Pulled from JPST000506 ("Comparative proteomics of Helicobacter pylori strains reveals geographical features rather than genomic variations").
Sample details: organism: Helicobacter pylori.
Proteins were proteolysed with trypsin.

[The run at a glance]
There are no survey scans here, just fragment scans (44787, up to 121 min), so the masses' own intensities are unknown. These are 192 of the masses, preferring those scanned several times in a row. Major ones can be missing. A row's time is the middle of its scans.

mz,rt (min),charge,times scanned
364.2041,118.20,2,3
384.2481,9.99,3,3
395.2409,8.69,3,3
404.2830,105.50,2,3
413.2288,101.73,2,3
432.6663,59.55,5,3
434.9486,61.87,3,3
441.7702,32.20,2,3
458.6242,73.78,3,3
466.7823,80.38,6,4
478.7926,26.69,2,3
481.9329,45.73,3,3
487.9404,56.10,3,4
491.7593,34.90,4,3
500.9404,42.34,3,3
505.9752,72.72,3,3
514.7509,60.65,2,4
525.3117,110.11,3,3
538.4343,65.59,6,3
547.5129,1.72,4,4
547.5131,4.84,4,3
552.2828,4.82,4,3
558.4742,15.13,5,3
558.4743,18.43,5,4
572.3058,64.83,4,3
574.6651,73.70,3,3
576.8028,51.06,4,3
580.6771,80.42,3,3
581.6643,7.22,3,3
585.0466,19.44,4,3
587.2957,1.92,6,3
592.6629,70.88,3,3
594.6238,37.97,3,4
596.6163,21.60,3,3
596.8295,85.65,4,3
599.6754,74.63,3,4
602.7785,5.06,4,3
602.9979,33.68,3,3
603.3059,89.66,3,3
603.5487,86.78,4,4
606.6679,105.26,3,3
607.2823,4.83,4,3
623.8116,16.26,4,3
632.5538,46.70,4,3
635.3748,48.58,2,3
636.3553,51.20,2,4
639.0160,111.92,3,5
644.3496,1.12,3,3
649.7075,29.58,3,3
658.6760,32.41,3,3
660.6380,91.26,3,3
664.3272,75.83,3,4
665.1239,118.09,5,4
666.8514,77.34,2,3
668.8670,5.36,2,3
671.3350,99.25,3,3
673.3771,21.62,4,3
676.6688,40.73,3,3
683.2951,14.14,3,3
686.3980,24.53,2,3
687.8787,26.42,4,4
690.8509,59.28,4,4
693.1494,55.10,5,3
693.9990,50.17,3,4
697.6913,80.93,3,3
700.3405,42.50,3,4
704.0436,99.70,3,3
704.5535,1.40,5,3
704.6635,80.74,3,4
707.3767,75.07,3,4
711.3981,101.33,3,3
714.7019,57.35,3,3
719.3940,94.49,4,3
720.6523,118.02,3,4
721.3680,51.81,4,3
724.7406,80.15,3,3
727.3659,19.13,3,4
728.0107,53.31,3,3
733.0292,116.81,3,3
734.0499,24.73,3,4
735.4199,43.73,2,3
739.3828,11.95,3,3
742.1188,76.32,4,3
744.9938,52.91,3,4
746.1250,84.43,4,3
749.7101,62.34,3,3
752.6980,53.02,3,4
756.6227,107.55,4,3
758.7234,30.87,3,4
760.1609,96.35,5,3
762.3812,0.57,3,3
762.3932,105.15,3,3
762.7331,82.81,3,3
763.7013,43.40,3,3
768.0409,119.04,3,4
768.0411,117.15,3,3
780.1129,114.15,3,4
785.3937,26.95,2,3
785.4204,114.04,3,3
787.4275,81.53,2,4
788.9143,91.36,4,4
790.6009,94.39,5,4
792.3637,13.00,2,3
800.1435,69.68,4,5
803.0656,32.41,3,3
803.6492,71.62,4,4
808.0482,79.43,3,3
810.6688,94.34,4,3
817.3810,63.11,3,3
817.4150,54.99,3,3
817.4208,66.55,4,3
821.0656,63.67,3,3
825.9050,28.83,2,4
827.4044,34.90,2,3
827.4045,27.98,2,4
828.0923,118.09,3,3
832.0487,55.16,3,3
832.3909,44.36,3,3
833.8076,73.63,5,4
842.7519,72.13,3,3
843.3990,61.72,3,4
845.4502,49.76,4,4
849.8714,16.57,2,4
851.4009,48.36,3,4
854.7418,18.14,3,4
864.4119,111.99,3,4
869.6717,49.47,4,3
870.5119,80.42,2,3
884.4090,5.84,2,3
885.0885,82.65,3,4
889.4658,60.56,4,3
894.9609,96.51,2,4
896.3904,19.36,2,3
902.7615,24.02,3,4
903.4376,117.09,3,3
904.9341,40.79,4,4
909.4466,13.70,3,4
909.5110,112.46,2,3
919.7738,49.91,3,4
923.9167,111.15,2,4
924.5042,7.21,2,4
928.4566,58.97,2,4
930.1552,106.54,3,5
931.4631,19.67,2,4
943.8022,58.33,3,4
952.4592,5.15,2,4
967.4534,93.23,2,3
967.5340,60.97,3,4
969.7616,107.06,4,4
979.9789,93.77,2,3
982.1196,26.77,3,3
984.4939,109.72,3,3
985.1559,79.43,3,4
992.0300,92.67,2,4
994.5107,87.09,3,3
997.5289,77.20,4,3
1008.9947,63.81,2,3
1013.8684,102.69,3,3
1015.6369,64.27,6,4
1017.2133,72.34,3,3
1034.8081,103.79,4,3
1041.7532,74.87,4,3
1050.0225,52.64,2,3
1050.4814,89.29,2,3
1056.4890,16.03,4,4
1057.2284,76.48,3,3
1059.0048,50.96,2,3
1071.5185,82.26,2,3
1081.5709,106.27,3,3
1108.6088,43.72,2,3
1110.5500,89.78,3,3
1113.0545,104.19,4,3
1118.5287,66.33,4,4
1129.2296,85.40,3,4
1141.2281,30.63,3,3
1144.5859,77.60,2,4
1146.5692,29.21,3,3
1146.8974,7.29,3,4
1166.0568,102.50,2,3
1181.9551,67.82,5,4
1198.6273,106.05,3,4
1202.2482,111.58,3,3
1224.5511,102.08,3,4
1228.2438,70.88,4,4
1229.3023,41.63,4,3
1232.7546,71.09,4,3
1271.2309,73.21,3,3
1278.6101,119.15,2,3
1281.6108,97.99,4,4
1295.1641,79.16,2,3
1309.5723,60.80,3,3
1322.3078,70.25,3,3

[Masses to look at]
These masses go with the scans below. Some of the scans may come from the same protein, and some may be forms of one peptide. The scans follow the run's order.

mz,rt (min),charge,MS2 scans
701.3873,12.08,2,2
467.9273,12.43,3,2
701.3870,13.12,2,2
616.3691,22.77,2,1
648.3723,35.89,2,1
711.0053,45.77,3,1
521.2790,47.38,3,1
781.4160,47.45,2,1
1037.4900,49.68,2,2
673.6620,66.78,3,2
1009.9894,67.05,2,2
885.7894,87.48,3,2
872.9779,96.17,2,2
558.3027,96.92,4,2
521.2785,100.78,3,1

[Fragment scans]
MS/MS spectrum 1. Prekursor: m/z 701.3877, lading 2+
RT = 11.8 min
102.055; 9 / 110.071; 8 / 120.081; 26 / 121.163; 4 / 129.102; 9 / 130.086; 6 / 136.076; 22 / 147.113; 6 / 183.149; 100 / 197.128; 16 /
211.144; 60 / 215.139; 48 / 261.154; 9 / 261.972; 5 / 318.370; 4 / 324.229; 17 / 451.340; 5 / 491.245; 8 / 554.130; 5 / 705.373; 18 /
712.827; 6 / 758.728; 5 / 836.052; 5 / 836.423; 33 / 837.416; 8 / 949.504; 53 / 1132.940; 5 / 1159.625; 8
Putative peptide: EIPIIMITTEGGK
Match probability: 99%
Peak identities: {"a1": 102.055, "y1-H2O": 129.102, "y1-NH3": 130.086, "y1": 147.113, "a2": 215.139, "y3": 261.154, "IPI internal": 324.229, "y5": 491.245, "y7": 705.373, "y8": 836.423, "y8 iso1": 837.416, "y9": 949.504, "y11": 1159.625}

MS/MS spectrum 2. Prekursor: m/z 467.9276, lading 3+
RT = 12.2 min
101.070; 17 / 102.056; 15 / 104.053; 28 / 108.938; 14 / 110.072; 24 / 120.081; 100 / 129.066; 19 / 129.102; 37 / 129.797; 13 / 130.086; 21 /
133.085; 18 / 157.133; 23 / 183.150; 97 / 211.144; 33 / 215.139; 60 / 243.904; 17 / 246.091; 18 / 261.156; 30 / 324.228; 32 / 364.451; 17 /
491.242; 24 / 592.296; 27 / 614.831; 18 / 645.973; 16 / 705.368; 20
Same neutral mass as scan 1, at another charge and at about the same time. The peaks in common include that scan's y3, y5 and y7.
Putative peptide: EIPIIMITTEGGK
Match probability: 90%
Peak identities: {"a1": 102.056, "imm M": 104.053, "y1-H2O": 129.102, "y1-NH3": 130.086, "a2": 215.139, "y3": 261.156, "IPI internal": 324.228, "y5": 491.242, "y6": 592.296, "y7": 705.368}

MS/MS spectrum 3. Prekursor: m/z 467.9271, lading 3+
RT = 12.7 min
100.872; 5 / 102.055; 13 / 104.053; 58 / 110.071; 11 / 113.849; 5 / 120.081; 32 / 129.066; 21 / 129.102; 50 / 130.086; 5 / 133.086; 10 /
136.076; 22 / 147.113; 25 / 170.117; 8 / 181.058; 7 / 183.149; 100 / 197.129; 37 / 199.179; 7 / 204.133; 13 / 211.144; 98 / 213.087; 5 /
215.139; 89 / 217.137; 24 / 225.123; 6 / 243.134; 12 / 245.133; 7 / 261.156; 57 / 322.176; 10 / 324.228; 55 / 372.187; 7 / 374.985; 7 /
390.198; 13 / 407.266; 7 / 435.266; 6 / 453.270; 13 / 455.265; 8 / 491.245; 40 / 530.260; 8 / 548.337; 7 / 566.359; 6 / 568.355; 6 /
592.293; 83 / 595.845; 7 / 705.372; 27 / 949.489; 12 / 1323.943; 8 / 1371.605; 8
Same neutral mass as scan 1, in a different charge state. Shared peaks include scan 1's y1, y3, y5, y7 and y9.
Putative peptide: EIPIIMITTEGGK
Match probability: 99%
Peak identities: {"a1": 102.055, "imm M": 104.053, "y1-H2O": 129.102, "y1-NH3": 130.086, "y1": 147.113, "IP-CO internal": 183.149, "y2": 204.133, "IP internal": 211.144, "a2": 215.139, "IM-CO internal": 217.137, "b2-H2O": 225.123, "b2": 243.134, "IM internal": 245.133, "y3": 261.156, "b3-H2O": 322.176, "IPI internal": 324.228, "y4-H2O": 372.187, "y4": 390.198, "b4-H2O": 435.266, "b4": 453.270, "PIIM internal": 455.265, "y5": 491.245, "b5-H2O": 548.337, "b5": 566.359, "PIIMI internal": 568.355, "y6": 592.293, "y7": 705.372, "y9": 949.489}

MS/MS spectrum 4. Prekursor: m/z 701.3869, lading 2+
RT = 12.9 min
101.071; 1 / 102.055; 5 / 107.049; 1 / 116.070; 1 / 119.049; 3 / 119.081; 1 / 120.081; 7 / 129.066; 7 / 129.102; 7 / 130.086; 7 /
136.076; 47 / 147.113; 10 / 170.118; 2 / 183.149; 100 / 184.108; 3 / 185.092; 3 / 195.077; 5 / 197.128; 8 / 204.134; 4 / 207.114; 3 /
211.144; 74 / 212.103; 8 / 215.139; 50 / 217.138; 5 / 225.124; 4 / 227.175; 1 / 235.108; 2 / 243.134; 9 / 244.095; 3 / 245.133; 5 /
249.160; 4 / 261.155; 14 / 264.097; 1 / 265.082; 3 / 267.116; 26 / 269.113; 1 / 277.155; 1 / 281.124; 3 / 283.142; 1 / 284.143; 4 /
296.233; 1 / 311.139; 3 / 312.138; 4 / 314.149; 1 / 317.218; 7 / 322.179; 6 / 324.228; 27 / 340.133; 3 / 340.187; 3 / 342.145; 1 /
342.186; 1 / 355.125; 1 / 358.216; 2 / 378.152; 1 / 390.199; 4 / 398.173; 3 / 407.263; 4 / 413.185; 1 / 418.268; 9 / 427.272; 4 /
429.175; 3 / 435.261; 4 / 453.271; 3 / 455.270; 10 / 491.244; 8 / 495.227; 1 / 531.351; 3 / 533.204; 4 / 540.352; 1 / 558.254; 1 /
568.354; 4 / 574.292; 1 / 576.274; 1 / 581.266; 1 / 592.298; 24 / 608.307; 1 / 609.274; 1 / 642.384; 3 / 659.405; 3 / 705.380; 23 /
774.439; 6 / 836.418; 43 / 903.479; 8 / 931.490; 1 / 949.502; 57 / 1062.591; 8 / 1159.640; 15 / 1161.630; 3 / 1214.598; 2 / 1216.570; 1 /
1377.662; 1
The same neutral mass as scan 3, in a different charge state and at about the same time. The peaks in common include that scan's y1, y2, y3, y4, y5, y6, y7 and y9.
Putative peptide: EIPIIMITTEGGK
Match probability: 99%
Peak identities: {"a1": 102.055, "y1-H2O": 129.102, "y1-NH3": 130.086, "y1": 147.113, "y2": 204.134, "a2": 215.139, "b2-H2O": 225.124, "b2": 243.134, "EGG internal": 244.095, "y3": 261.155, "b3-H2O": 322.179, "IPI internal": 324.228, "b3": 340.187, "IIM internal": 358.216, "y4": 390.199, "b4-H2O": 435.261, "b4": 453.271, "PIIM internal": 455.270, "y5": 491.244, "PIIMI internal": 568.354, "y6": 592.298, "y7": 705.380, "y8": 836.418, "y9-H2O": 931.490, "y9": 949.502, "y10": 1062.591, "y11": 1159.640}

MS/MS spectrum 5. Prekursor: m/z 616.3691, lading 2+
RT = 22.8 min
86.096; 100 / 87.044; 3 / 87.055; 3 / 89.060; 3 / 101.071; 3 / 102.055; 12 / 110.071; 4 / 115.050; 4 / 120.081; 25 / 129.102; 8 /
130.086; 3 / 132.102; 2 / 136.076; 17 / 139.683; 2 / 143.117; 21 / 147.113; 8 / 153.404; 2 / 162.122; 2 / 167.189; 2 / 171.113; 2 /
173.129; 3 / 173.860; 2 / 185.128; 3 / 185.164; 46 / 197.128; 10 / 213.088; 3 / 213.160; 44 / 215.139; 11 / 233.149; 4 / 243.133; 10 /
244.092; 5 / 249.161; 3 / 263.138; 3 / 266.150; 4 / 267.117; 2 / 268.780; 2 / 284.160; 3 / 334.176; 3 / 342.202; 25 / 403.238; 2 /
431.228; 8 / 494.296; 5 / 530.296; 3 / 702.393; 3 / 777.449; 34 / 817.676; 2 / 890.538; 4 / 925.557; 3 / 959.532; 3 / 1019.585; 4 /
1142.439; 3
Putative peptide: VLEIPSVFVTK
Match probability: 99%
Peak identities: {"imm L/I": 86.096, "imm E": 102.055, "imm F": 120.081, "y1-H2O": 129.102, "y1-NH3": 130.086, "y1": 147.113, "a2": 185.164, "b2": 213.160, "LE-CO internal": 215.139, "LE internal": 243.133, "PSV-H2O internal": 266.150, "PSV internal": 284.160, "SVF internal": 334.176, "b3": 342.202, "PSVF internal": 431.228, "y4": 494.296, "PSVFV internal": 530.296, "y7": 777.449, "y8": 890.538, "y9": 1019.585}

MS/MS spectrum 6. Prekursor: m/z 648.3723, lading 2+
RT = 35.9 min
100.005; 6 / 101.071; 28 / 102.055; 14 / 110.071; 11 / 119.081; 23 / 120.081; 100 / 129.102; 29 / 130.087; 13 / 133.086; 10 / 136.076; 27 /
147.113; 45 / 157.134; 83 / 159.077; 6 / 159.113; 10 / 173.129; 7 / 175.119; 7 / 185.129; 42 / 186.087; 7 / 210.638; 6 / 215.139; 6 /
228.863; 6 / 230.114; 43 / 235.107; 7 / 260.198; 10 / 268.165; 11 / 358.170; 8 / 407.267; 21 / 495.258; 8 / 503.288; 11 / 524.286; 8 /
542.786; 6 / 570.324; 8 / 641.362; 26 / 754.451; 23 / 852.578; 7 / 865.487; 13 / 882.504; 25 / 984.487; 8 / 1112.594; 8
Putative peptide: AITQQIAYFLK
Match probability: 50%
Runners-up: ALTQQIAYFLK (50%)
I/L variants: identical fragment masses.
Peak identities for the leading candidate: {"imm Q": 101.071, "imm F": 120.081, "y1-H2O": 129.102, "y1-NH3": 130.087, "imm Y": 136.076, "y1": 147.113, "a2": 157.134, "b2": 185.129, "IT internal": 215.139, "TQ internal": 230.114, "AY internal": 235.107, "y2": 260.198, "b3-H2O": 268.165, "TQQ internal": 358.170, "y3": 407.267, "IAYF internal": 495.258, "b5-H2O": 524.286, "y4": 570.324, "y5": 641.362, "y6": 754.451, "y7-NH3": 865.487, "y7": 882.504}

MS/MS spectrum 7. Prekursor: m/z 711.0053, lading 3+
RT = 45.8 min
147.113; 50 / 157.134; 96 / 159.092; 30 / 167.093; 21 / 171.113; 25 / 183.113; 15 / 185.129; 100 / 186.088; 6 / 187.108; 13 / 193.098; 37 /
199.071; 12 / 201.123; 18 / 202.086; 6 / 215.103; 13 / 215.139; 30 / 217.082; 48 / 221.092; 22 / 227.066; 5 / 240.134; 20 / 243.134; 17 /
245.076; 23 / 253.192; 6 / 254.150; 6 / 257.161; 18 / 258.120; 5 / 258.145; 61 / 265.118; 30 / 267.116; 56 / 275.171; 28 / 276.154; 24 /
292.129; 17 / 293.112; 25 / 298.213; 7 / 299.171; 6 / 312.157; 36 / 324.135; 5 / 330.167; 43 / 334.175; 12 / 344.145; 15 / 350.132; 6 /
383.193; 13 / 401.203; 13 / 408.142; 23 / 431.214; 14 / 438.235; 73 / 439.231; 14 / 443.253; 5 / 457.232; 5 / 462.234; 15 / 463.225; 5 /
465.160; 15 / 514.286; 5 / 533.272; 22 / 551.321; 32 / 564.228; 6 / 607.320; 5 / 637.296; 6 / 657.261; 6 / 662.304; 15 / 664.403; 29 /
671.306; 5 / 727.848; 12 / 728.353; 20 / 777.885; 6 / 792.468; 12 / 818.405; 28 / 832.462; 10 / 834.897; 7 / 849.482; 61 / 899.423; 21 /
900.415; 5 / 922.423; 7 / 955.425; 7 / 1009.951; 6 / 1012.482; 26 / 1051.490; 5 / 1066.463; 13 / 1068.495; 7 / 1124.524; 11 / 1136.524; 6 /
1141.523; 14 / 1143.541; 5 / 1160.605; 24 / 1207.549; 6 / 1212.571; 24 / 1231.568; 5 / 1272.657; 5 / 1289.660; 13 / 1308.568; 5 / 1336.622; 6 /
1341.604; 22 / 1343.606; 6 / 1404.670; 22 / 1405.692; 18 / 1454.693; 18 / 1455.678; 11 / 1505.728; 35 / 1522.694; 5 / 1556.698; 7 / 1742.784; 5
Putative peptide: LGYEDVLEAEH[+57.0215]GVEAWEK
Match probability: 70%
Runners-up: other (30%)
Peak identities: {"y1": 147.113, "imm W": 159.092, "b2": 171.113, "y2-H2O": 258.145, "y2": 276.154, "b3": 334.175, "EDV internal": 344.145, "GYE internal": 350.132, "YED internal": 408.142, "EDVL internal": 457.232, "y3": 462.234, "GYED internal": 465.160, "y4": 533.272, "y5": 662.304, "y11^2+": 671.306, "y12^2+": 727.848, "y12^2+ iso1": 728.353, "y7": 818.405, "y14^2+": 834.897, "y15^2+": 899.423, "y8": 1012.482, "y9": 1141.523, "y10": 1212.571, "y11": 1341.604, "y12": 1454.693, "y12 iso1": 1455.678}

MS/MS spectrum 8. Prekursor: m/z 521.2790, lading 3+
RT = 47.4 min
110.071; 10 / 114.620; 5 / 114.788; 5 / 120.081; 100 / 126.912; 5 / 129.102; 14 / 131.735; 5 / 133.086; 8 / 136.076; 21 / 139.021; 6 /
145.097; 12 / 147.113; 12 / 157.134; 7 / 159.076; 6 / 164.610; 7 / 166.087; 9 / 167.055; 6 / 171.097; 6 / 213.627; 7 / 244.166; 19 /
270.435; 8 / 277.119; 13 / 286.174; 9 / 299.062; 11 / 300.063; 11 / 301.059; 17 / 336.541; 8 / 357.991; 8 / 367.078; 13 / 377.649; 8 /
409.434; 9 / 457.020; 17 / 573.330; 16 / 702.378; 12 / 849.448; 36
Putative peptide: TALENAIFELQNAK
Match probability: 90%
Peak identities: {"imm F": 120.081, "y1-H2O": 129.102, "a2": 145.097, "y1": 147.113, "FE internal": 277.119, "b3": 286.174, "y5": 573.330, "y6": 702.378, "y7": 849.448}

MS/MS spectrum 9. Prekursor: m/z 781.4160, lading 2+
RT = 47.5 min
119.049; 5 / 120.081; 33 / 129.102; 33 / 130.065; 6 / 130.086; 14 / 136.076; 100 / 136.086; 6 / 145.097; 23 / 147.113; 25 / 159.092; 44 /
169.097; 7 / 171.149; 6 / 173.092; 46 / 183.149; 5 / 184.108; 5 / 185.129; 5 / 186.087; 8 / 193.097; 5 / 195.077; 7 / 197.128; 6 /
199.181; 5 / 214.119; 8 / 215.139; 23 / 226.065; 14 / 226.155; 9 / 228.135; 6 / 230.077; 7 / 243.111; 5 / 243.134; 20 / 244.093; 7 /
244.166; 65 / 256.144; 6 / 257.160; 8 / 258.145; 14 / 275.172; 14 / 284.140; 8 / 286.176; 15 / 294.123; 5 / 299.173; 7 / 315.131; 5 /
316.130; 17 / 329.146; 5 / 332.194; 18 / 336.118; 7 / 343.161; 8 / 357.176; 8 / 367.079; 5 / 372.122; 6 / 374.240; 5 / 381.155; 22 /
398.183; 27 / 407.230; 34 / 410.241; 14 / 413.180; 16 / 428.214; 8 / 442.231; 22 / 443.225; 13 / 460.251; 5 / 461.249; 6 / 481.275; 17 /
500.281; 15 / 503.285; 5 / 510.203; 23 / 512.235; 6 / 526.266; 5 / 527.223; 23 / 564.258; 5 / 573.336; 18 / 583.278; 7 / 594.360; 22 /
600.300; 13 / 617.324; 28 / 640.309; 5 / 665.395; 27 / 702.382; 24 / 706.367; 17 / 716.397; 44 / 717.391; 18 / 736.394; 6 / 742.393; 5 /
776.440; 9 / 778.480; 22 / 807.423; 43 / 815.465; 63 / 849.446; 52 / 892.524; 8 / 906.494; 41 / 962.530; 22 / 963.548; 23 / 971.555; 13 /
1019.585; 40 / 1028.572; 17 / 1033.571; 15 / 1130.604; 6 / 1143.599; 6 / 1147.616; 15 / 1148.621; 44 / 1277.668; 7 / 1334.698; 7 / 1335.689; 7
The same neutral mass as scan 8, in a different charge state and at about the same time. Recurring here: that scan's b3, y1, y5, y6 and y7.
Putative peptide: TALENAIFELQNAK
Match probability: 99%
Peak identities: {"imm F": 120.081, "y1-H2O": 129.102, "y1-NH3": 130.086, "a2": 145.097, "y1": 147.113, "b2": 173.092, "b3": 286.176, "NAI internal": 299.173, "ENA internal": 315.131, "y3": 332.194, "LEN internal": 357.176, "ALEN internal": 428.214, "y4-NH3": 443.225, "y4": 460.251, "IFEL internal": 503.285, "b5-NH3": 512.235, "y5": 573.336, "b6-NH3": 583.278, "b6": 600.300, "y6": 702.382, "y7": 849.446, "y8": 962.530, "y8 iso1": 963.548, "y9": 1033.571, "y10": 1147.616}

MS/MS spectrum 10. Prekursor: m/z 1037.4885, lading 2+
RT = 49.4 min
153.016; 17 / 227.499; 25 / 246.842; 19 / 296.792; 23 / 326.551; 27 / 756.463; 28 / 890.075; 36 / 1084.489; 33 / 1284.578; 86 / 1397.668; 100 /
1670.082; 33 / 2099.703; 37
Putative peptide: LGYEDVLEAEHGVEAWEK
Match probability: 60%
Runners-up: other (40%)
Peak identities: {"y9": 1084.489, "y11": 1284.578, "y12": 1397.668}

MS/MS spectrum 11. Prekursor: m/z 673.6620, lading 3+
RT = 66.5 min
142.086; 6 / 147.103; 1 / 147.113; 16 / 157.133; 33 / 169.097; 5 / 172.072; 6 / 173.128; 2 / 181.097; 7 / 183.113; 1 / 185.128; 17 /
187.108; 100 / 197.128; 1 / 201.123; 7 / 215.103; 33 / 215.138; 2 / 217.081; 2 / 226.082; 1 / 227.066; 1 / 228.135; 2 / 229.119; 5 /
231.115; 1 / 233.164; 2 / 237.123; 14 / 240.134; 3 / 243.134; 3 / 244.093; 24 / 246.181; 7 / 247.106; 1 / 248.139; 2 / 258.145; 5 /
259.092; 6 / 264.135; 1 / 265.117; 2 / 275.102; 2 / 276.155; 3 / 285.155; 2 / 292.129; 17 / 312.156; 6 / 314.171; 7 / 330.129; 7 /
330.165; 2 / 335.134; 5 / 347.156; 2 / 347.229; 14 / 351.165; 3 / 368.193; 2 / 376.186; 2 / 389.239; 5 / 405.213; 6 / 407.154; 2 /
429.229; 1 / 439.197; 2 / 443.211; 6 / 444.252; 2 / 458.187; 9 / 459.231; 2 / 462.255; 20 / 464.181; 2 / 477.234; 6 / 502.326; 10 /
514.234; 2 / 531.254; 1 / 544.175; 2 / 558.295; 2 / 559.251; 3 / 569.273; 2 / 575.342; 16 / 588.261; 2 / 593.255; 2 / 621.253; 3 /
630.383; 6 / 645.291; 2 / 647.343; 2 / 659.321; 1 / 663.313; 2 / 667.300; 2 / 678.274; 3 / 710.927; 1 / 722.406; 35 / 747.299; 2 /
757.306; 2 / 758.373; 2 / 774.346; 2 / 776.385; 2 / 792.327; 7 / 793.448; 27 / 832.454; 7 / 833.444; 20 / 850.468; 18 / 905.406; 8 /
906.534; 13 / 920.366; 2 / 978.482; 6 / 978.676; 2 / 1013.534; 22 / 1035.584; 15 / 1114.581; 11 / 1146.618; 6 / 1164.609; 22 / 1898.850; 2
Putative peptide: DVDQYGNLTYQFIDTVK
Match probability: 99%
Peak identities: {"y1": 147.113, "GN internal": 172.072, "TV-CO internal": 173.128, "TV-H2O internal": 183.113, "a2": 187.108, "LT-H2O internal": 197.128, "TV internal": 201.123, "b2": 215.103, "LT internal": 215.138, "DT internal": 217.081, "NL internal": 228.135, "ID internal": 229.119, "TY-CO internal": 237.123, "DQ internal": 244.093, "y2": 246.181, "TY-H2O internal": 247.106, "QY-CO internal": 264.135, "TY internal": 265.117, "GNL internal": 285.155, "QY internal": 292.129, "IDT-H2O internal": 312.156, "b3": 330.129, "IDT internal": 330.165, "YGN internal": 335.134, "y3": 347.229, "FID internal": 376.186, "DQY internal": 407.154, "IDTV internal": 429.229, "YQF internal": 439.197, "y4-H2O": 444.252, "b4": 458.187, "y4": 462.255, "DQYG internal": 464.181, "FIDT internal": 477.234, "y5": 575.342, "a5": 593.255, "b5": 621.253, "b6": 678.274, "y6": 722.406, "b7": 792.327, "y7-H2O": 832.454, "y7-NH3": 833.444, "y7": 850.468, "b8": 905.406, "y8": 1013.534, "y9": 1114.581}

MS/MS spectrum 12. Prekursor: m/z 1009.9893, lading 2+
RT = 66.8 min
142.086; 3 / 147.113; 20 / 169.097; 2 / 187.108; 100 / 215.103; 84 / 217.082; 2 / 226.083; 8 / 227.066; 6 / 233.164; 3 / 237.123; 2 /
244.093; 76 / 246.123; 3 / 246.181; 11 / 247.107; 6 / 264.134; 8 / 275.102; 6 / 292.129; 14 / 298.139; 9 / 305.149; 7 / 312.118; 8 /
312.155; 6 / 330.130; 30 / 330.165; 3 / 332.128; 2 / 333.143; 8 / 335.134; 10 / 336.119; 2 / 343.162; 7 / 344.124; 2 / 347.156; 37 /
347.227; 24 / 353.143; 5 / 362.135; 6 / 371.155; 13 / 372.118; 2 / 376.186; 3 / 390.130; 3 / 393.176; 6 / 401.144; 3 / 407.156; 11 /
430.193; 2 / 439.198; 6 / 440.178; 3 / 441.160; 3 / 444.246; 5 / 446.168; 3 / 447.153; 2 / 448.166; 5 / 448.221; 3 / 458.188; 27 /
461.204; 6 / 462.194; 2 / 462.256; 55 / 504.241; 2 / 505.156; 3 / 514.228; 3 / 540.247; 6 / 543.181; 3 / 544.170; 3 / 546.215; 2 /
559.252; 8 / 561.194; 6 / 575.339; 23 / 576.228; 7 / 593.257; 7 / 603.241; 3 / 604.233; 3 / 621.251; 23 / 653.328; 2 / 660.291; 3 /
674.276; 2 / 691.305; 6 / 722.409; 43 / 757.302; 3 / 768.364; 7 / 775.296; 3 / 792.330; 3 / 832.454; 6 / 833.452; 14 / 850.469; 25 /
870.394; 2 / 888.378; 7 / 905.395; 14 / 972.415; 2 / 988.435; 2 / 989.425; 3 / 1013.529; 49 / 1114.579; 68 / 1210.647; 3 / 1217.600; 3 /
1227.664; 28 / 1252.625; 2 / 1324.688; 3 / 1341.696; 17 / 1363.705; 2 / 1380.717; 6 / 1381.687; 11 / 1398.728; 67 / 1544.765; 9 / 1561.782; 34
Same neutral mass as scan 11, at another charge and at about the same time. Recurring here: scan 11's y2, y3, y4, y5, y6, y7, y8 and y9.
Putative peptide: DVDQYGNLTYQFIDTVK
Match probability: 99%
Peak identities: {"y1": 147.113, "a2": 187.108, "b2": 215.103, "DT internal": 217.082, "DQ internal": 244.093, "y2": 246.181, "QY-CO internal": 264.134, "QY internal": 292.129, "b3-H2O": 312.118, "IDT-H2O internal": 312.155, "b3": 330.130, "IDT internal": 330.165, "YGN internal": 335.134, "VDQ internal": 343.162, "y3": 347.227, "FID internal": 376.186, "TYQ internal": 393.176, "DQY internal": 407.156, "a4": 430.193, "YQF internal": 439.198, "b4-H2O": 440.178, "b4-NH3": 441.160, "y4-H2O": 444.246, "YGNL internal": 448.221, "b4": 458.188, "y4": 462.256, "QFID internal": 504.241, "TYQF internal": 540.247, "y5": 575.339, "a5": 593.257, "b5-H2O": 603.241, "b5": 621.251, "y6": 722.409, "b7-NH3": 775.296, "y7-H2O": 832.454, "y7": 850.469, "b8-NH3": 888.378, "b8": 905.395, "b9-H2O": 988.435, "b9-NH3": 989.425, "y8": 1013.529, "y9": 1114.579, "y10": 1227.664, "y11-NH3": 1324.688, "y11": 1341.696, "y12-H2O": 1380.717, "y12-NH3": 1381.687, "y12": 1398.728, "y13-NH3": 1544.765, "y13": 1561.782}

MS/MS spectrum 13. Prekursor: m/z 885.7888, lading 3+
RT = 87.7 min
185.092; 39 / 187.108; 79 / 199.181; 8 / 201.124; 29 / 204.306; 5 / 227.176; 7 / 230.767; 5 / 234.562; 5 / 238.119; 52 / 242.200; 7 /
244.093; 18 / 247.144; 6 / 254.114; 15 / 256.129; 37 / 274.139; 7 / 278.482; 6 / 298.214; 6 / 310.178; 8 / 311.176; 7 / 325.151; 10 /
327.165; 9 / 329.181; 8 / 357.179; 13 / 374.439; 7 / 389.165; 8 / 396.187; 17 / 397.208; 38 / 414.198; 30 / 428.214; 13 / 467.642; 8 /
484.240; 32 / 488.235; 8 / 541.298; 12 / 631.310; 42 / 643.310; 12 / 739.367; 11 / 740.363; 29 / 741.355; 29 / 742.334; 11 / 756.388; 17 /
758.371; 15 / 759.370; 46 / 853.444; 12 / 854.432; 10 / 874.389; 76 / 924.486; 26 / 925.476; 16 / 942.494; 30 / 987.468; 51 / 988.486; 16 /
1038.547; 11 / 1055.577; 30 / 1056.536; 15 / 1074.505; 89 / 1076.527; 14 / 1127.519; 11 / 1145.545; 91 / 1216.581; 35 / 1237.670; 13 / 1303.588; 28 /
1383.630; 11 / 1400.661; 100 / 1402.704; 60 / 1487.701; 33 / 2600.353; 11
Putative peptide: SVLSQNEIALLSPSAASLDQFSSYK
Match probability: 98%
Peak identities: {"SP internal": 185.092, "b2": 187.108, "LL-CO internal": 199.181, "LS internal": 201.124, "LL internal": 227.176, "PSA-H2O internal": 238.119, "NE internal": 244.093, "PSA internal": 256.129, "IAL internal": 298.214, "y2": 310.178, "LSQ-H2O internal": 311.176, "PSAA internal": 327.165, "LSQ internal": 329.181, "NEI internal": 357.179, "y3": 397.208, "PSAAS internal": 414.198, "NEIA internal": 428.214, "y4": 484.240, "y5": 631.310, "y12-H2O^2+": 643.310, "b7-H2O": 740.363, "b7-NH3": 741.355, "y6-NH3": 742.334, "b7": 758.371, "y6": 759.370, "b8-H2O": 853.444, "b8-NH3": 854.432, "y7": 874.389, "b9-H2O": 924.486, "b9-NH3": 925.476, "b9": 942.494, "y8": 987.468, "y8 iso1": 988.486, "b10-NH3": 1038.547, "b10": 1055.577, "y9": 1074.505, "y10-H2O": 1127.519, "y10": 1145.545, "y11": 1216.581, "b12-H2O": 1237.670, "y12": 1303.588, "y13-NH3": 1383.630, "y13": 1400.661, "y14": 1487.701}

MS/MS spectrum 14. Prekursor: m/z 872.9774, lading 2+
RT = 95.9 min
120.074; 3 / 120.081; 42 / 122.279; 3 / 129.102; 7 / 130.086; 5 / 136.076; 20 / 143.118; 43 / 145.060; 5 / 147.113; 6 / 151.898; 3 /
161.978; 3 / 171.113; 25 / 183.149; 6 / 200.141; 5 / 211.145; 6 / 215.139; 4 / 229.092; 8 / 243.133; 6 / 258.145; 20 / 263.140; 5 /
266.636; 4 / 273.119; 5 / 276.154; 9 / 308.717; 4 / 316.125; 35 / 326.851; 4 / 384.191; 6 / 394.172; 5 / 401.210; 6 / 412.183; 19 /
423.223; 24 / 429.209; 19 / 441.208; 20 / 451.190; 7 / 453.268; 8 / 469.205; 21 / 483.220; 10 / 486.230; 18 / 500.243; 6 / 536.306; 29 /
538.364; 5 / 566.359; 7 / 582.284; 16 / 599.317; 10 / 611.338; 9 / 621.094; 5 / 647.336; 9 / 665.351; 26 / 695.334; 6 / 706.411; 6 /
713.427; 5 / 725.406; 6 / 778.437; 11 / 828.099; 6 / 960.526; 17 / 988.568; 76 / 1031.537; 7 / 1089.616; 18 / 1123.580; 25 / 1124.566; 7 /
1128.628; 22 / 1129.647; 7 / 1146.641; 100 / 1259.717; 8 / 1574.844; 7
Putative peptide: AVSGGNIGTPLIELFEK
Match probability: 99%
Peak identities: {"imm F": 120.081, "y1-H2O": 129.102, "y1-NH3": 130.086, "a2": 143.118, "SG internal": 145.060, "y1": 147.113, "b2": 171.113, "PL-CO internal": 183.149, "PL internal": 211.145, "IE-CO internal": 215.139, "GGN internal": 229.092, "IE internal": 243.133, "b3": 258.145, "y2": 276.154, "SGGN internal": 316.125, "y3": 423.223, "PLIE internal": 453.268, "b6-NH3": 469.205, "b6": 486.230, "y4": 536.306, "PLIEL internal": 566.359, "b7-NH3": 582.284, "b7": 599.317, "y5-H2O": 647.336, "y5": 665.351, "PLIELF internal": 713.427, "y6": 778.437, "y8": 988.568, "y9": 1089.616, "y10-H2O": 1128.628, "y10-H2O iso1": 1129.647, "y10": 1146.641, "y11": 1259.717, "y15": 1574.844}

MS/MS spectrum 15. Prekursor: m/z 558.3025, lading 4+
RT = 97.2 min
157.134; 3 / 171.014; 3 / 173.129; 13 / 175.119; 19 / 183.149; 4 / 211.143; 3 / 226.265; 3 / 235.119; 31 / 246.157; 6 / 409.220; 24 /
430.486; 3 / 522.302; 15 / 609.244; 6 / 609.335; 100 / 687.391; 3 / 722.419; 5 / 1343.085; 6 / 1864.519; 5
Putative peptide: HPTSGKDPLALIDYISLYAR
Match probability: 90%
Peak identities: {"y1": 175.119, "PL-CO internal": 183.149, "PL internal": 211.143, "b2": 235.119, "y2": 246.157, "y3": 409.220, "y4": 522.302, "y5": 609.335, "y6": 722.419}

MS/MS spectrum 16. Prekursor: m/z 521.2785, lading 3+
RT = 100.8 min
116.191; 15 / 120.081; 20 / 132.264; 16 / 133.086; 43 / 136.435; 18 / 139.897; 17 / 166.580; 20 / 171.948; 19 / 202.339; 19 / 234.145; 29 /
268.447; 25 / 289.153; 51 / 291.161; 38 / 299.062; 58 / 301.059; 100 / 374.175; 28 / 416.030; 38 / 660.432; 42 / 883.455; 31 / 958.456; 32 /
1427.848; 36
Putative peptide: not identified

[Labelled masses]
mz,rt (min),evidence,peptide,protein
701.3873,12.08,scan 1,EIPIIMITTEGGK,Response regulator (A0A0J8HCK5)
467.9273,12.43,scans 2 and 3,EIPIIMITTEGGK,Response regulator (A0A0J8HCK5)
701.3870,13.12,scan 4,EIPIIMITTEGGK,Response regulator (A0A0J8HCK5)
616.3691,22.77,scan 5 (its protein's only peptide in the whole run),VLEIPSVFVTK,flgL (rests on one peptide)
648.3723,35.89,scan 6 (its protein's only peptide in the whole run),AITQQIAYFLK (I or L uncertain),Neuraminyllactose-binding hemagglutinin family protein (A0A2A6TTR2) (rests on one peptide)
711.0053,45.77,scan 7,LGYEDVLEAEH[+57.0215]GVEAWEK (uncertain),"Response regulator (A0A0J8HCK5), if the peptide is right"
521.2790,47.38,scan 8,TALENAIFELQNAK,mnmE
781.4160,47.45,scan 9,TALENAIFELQNAK,mnmE
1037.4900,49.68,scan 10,LGYEDVLEAEHGVEAWEK (uncertain),"Response regulator (A0A0J8HCK5), if the peptide is right"
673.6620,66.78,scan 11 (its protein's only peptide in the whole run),DVDQYGNLTYQFIDTVK,ccoN (rests on one peptide)
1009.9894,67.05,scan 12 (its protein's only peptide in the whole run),DVDQYGNLTYQFIDTVK,ccoN (rests on one peptide)
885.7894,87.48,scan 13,SVLSQNEIALLSPSAASLDQFSSYK,murD
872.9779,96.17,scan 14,AVSGGNIGTPLIELFEK,murD
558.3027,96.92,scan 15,HPTSGKDPLALIDYISLYAR,sdaA
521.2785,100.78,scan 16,no label,-

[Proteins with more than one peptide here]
- Scans 13 and 14: 2 peptides of UDP-N-acetylmuramoylalanine--D-glutamate ligase (murD, O25236). These scans cover residues 122-138 and 385-409 of its 422 residues.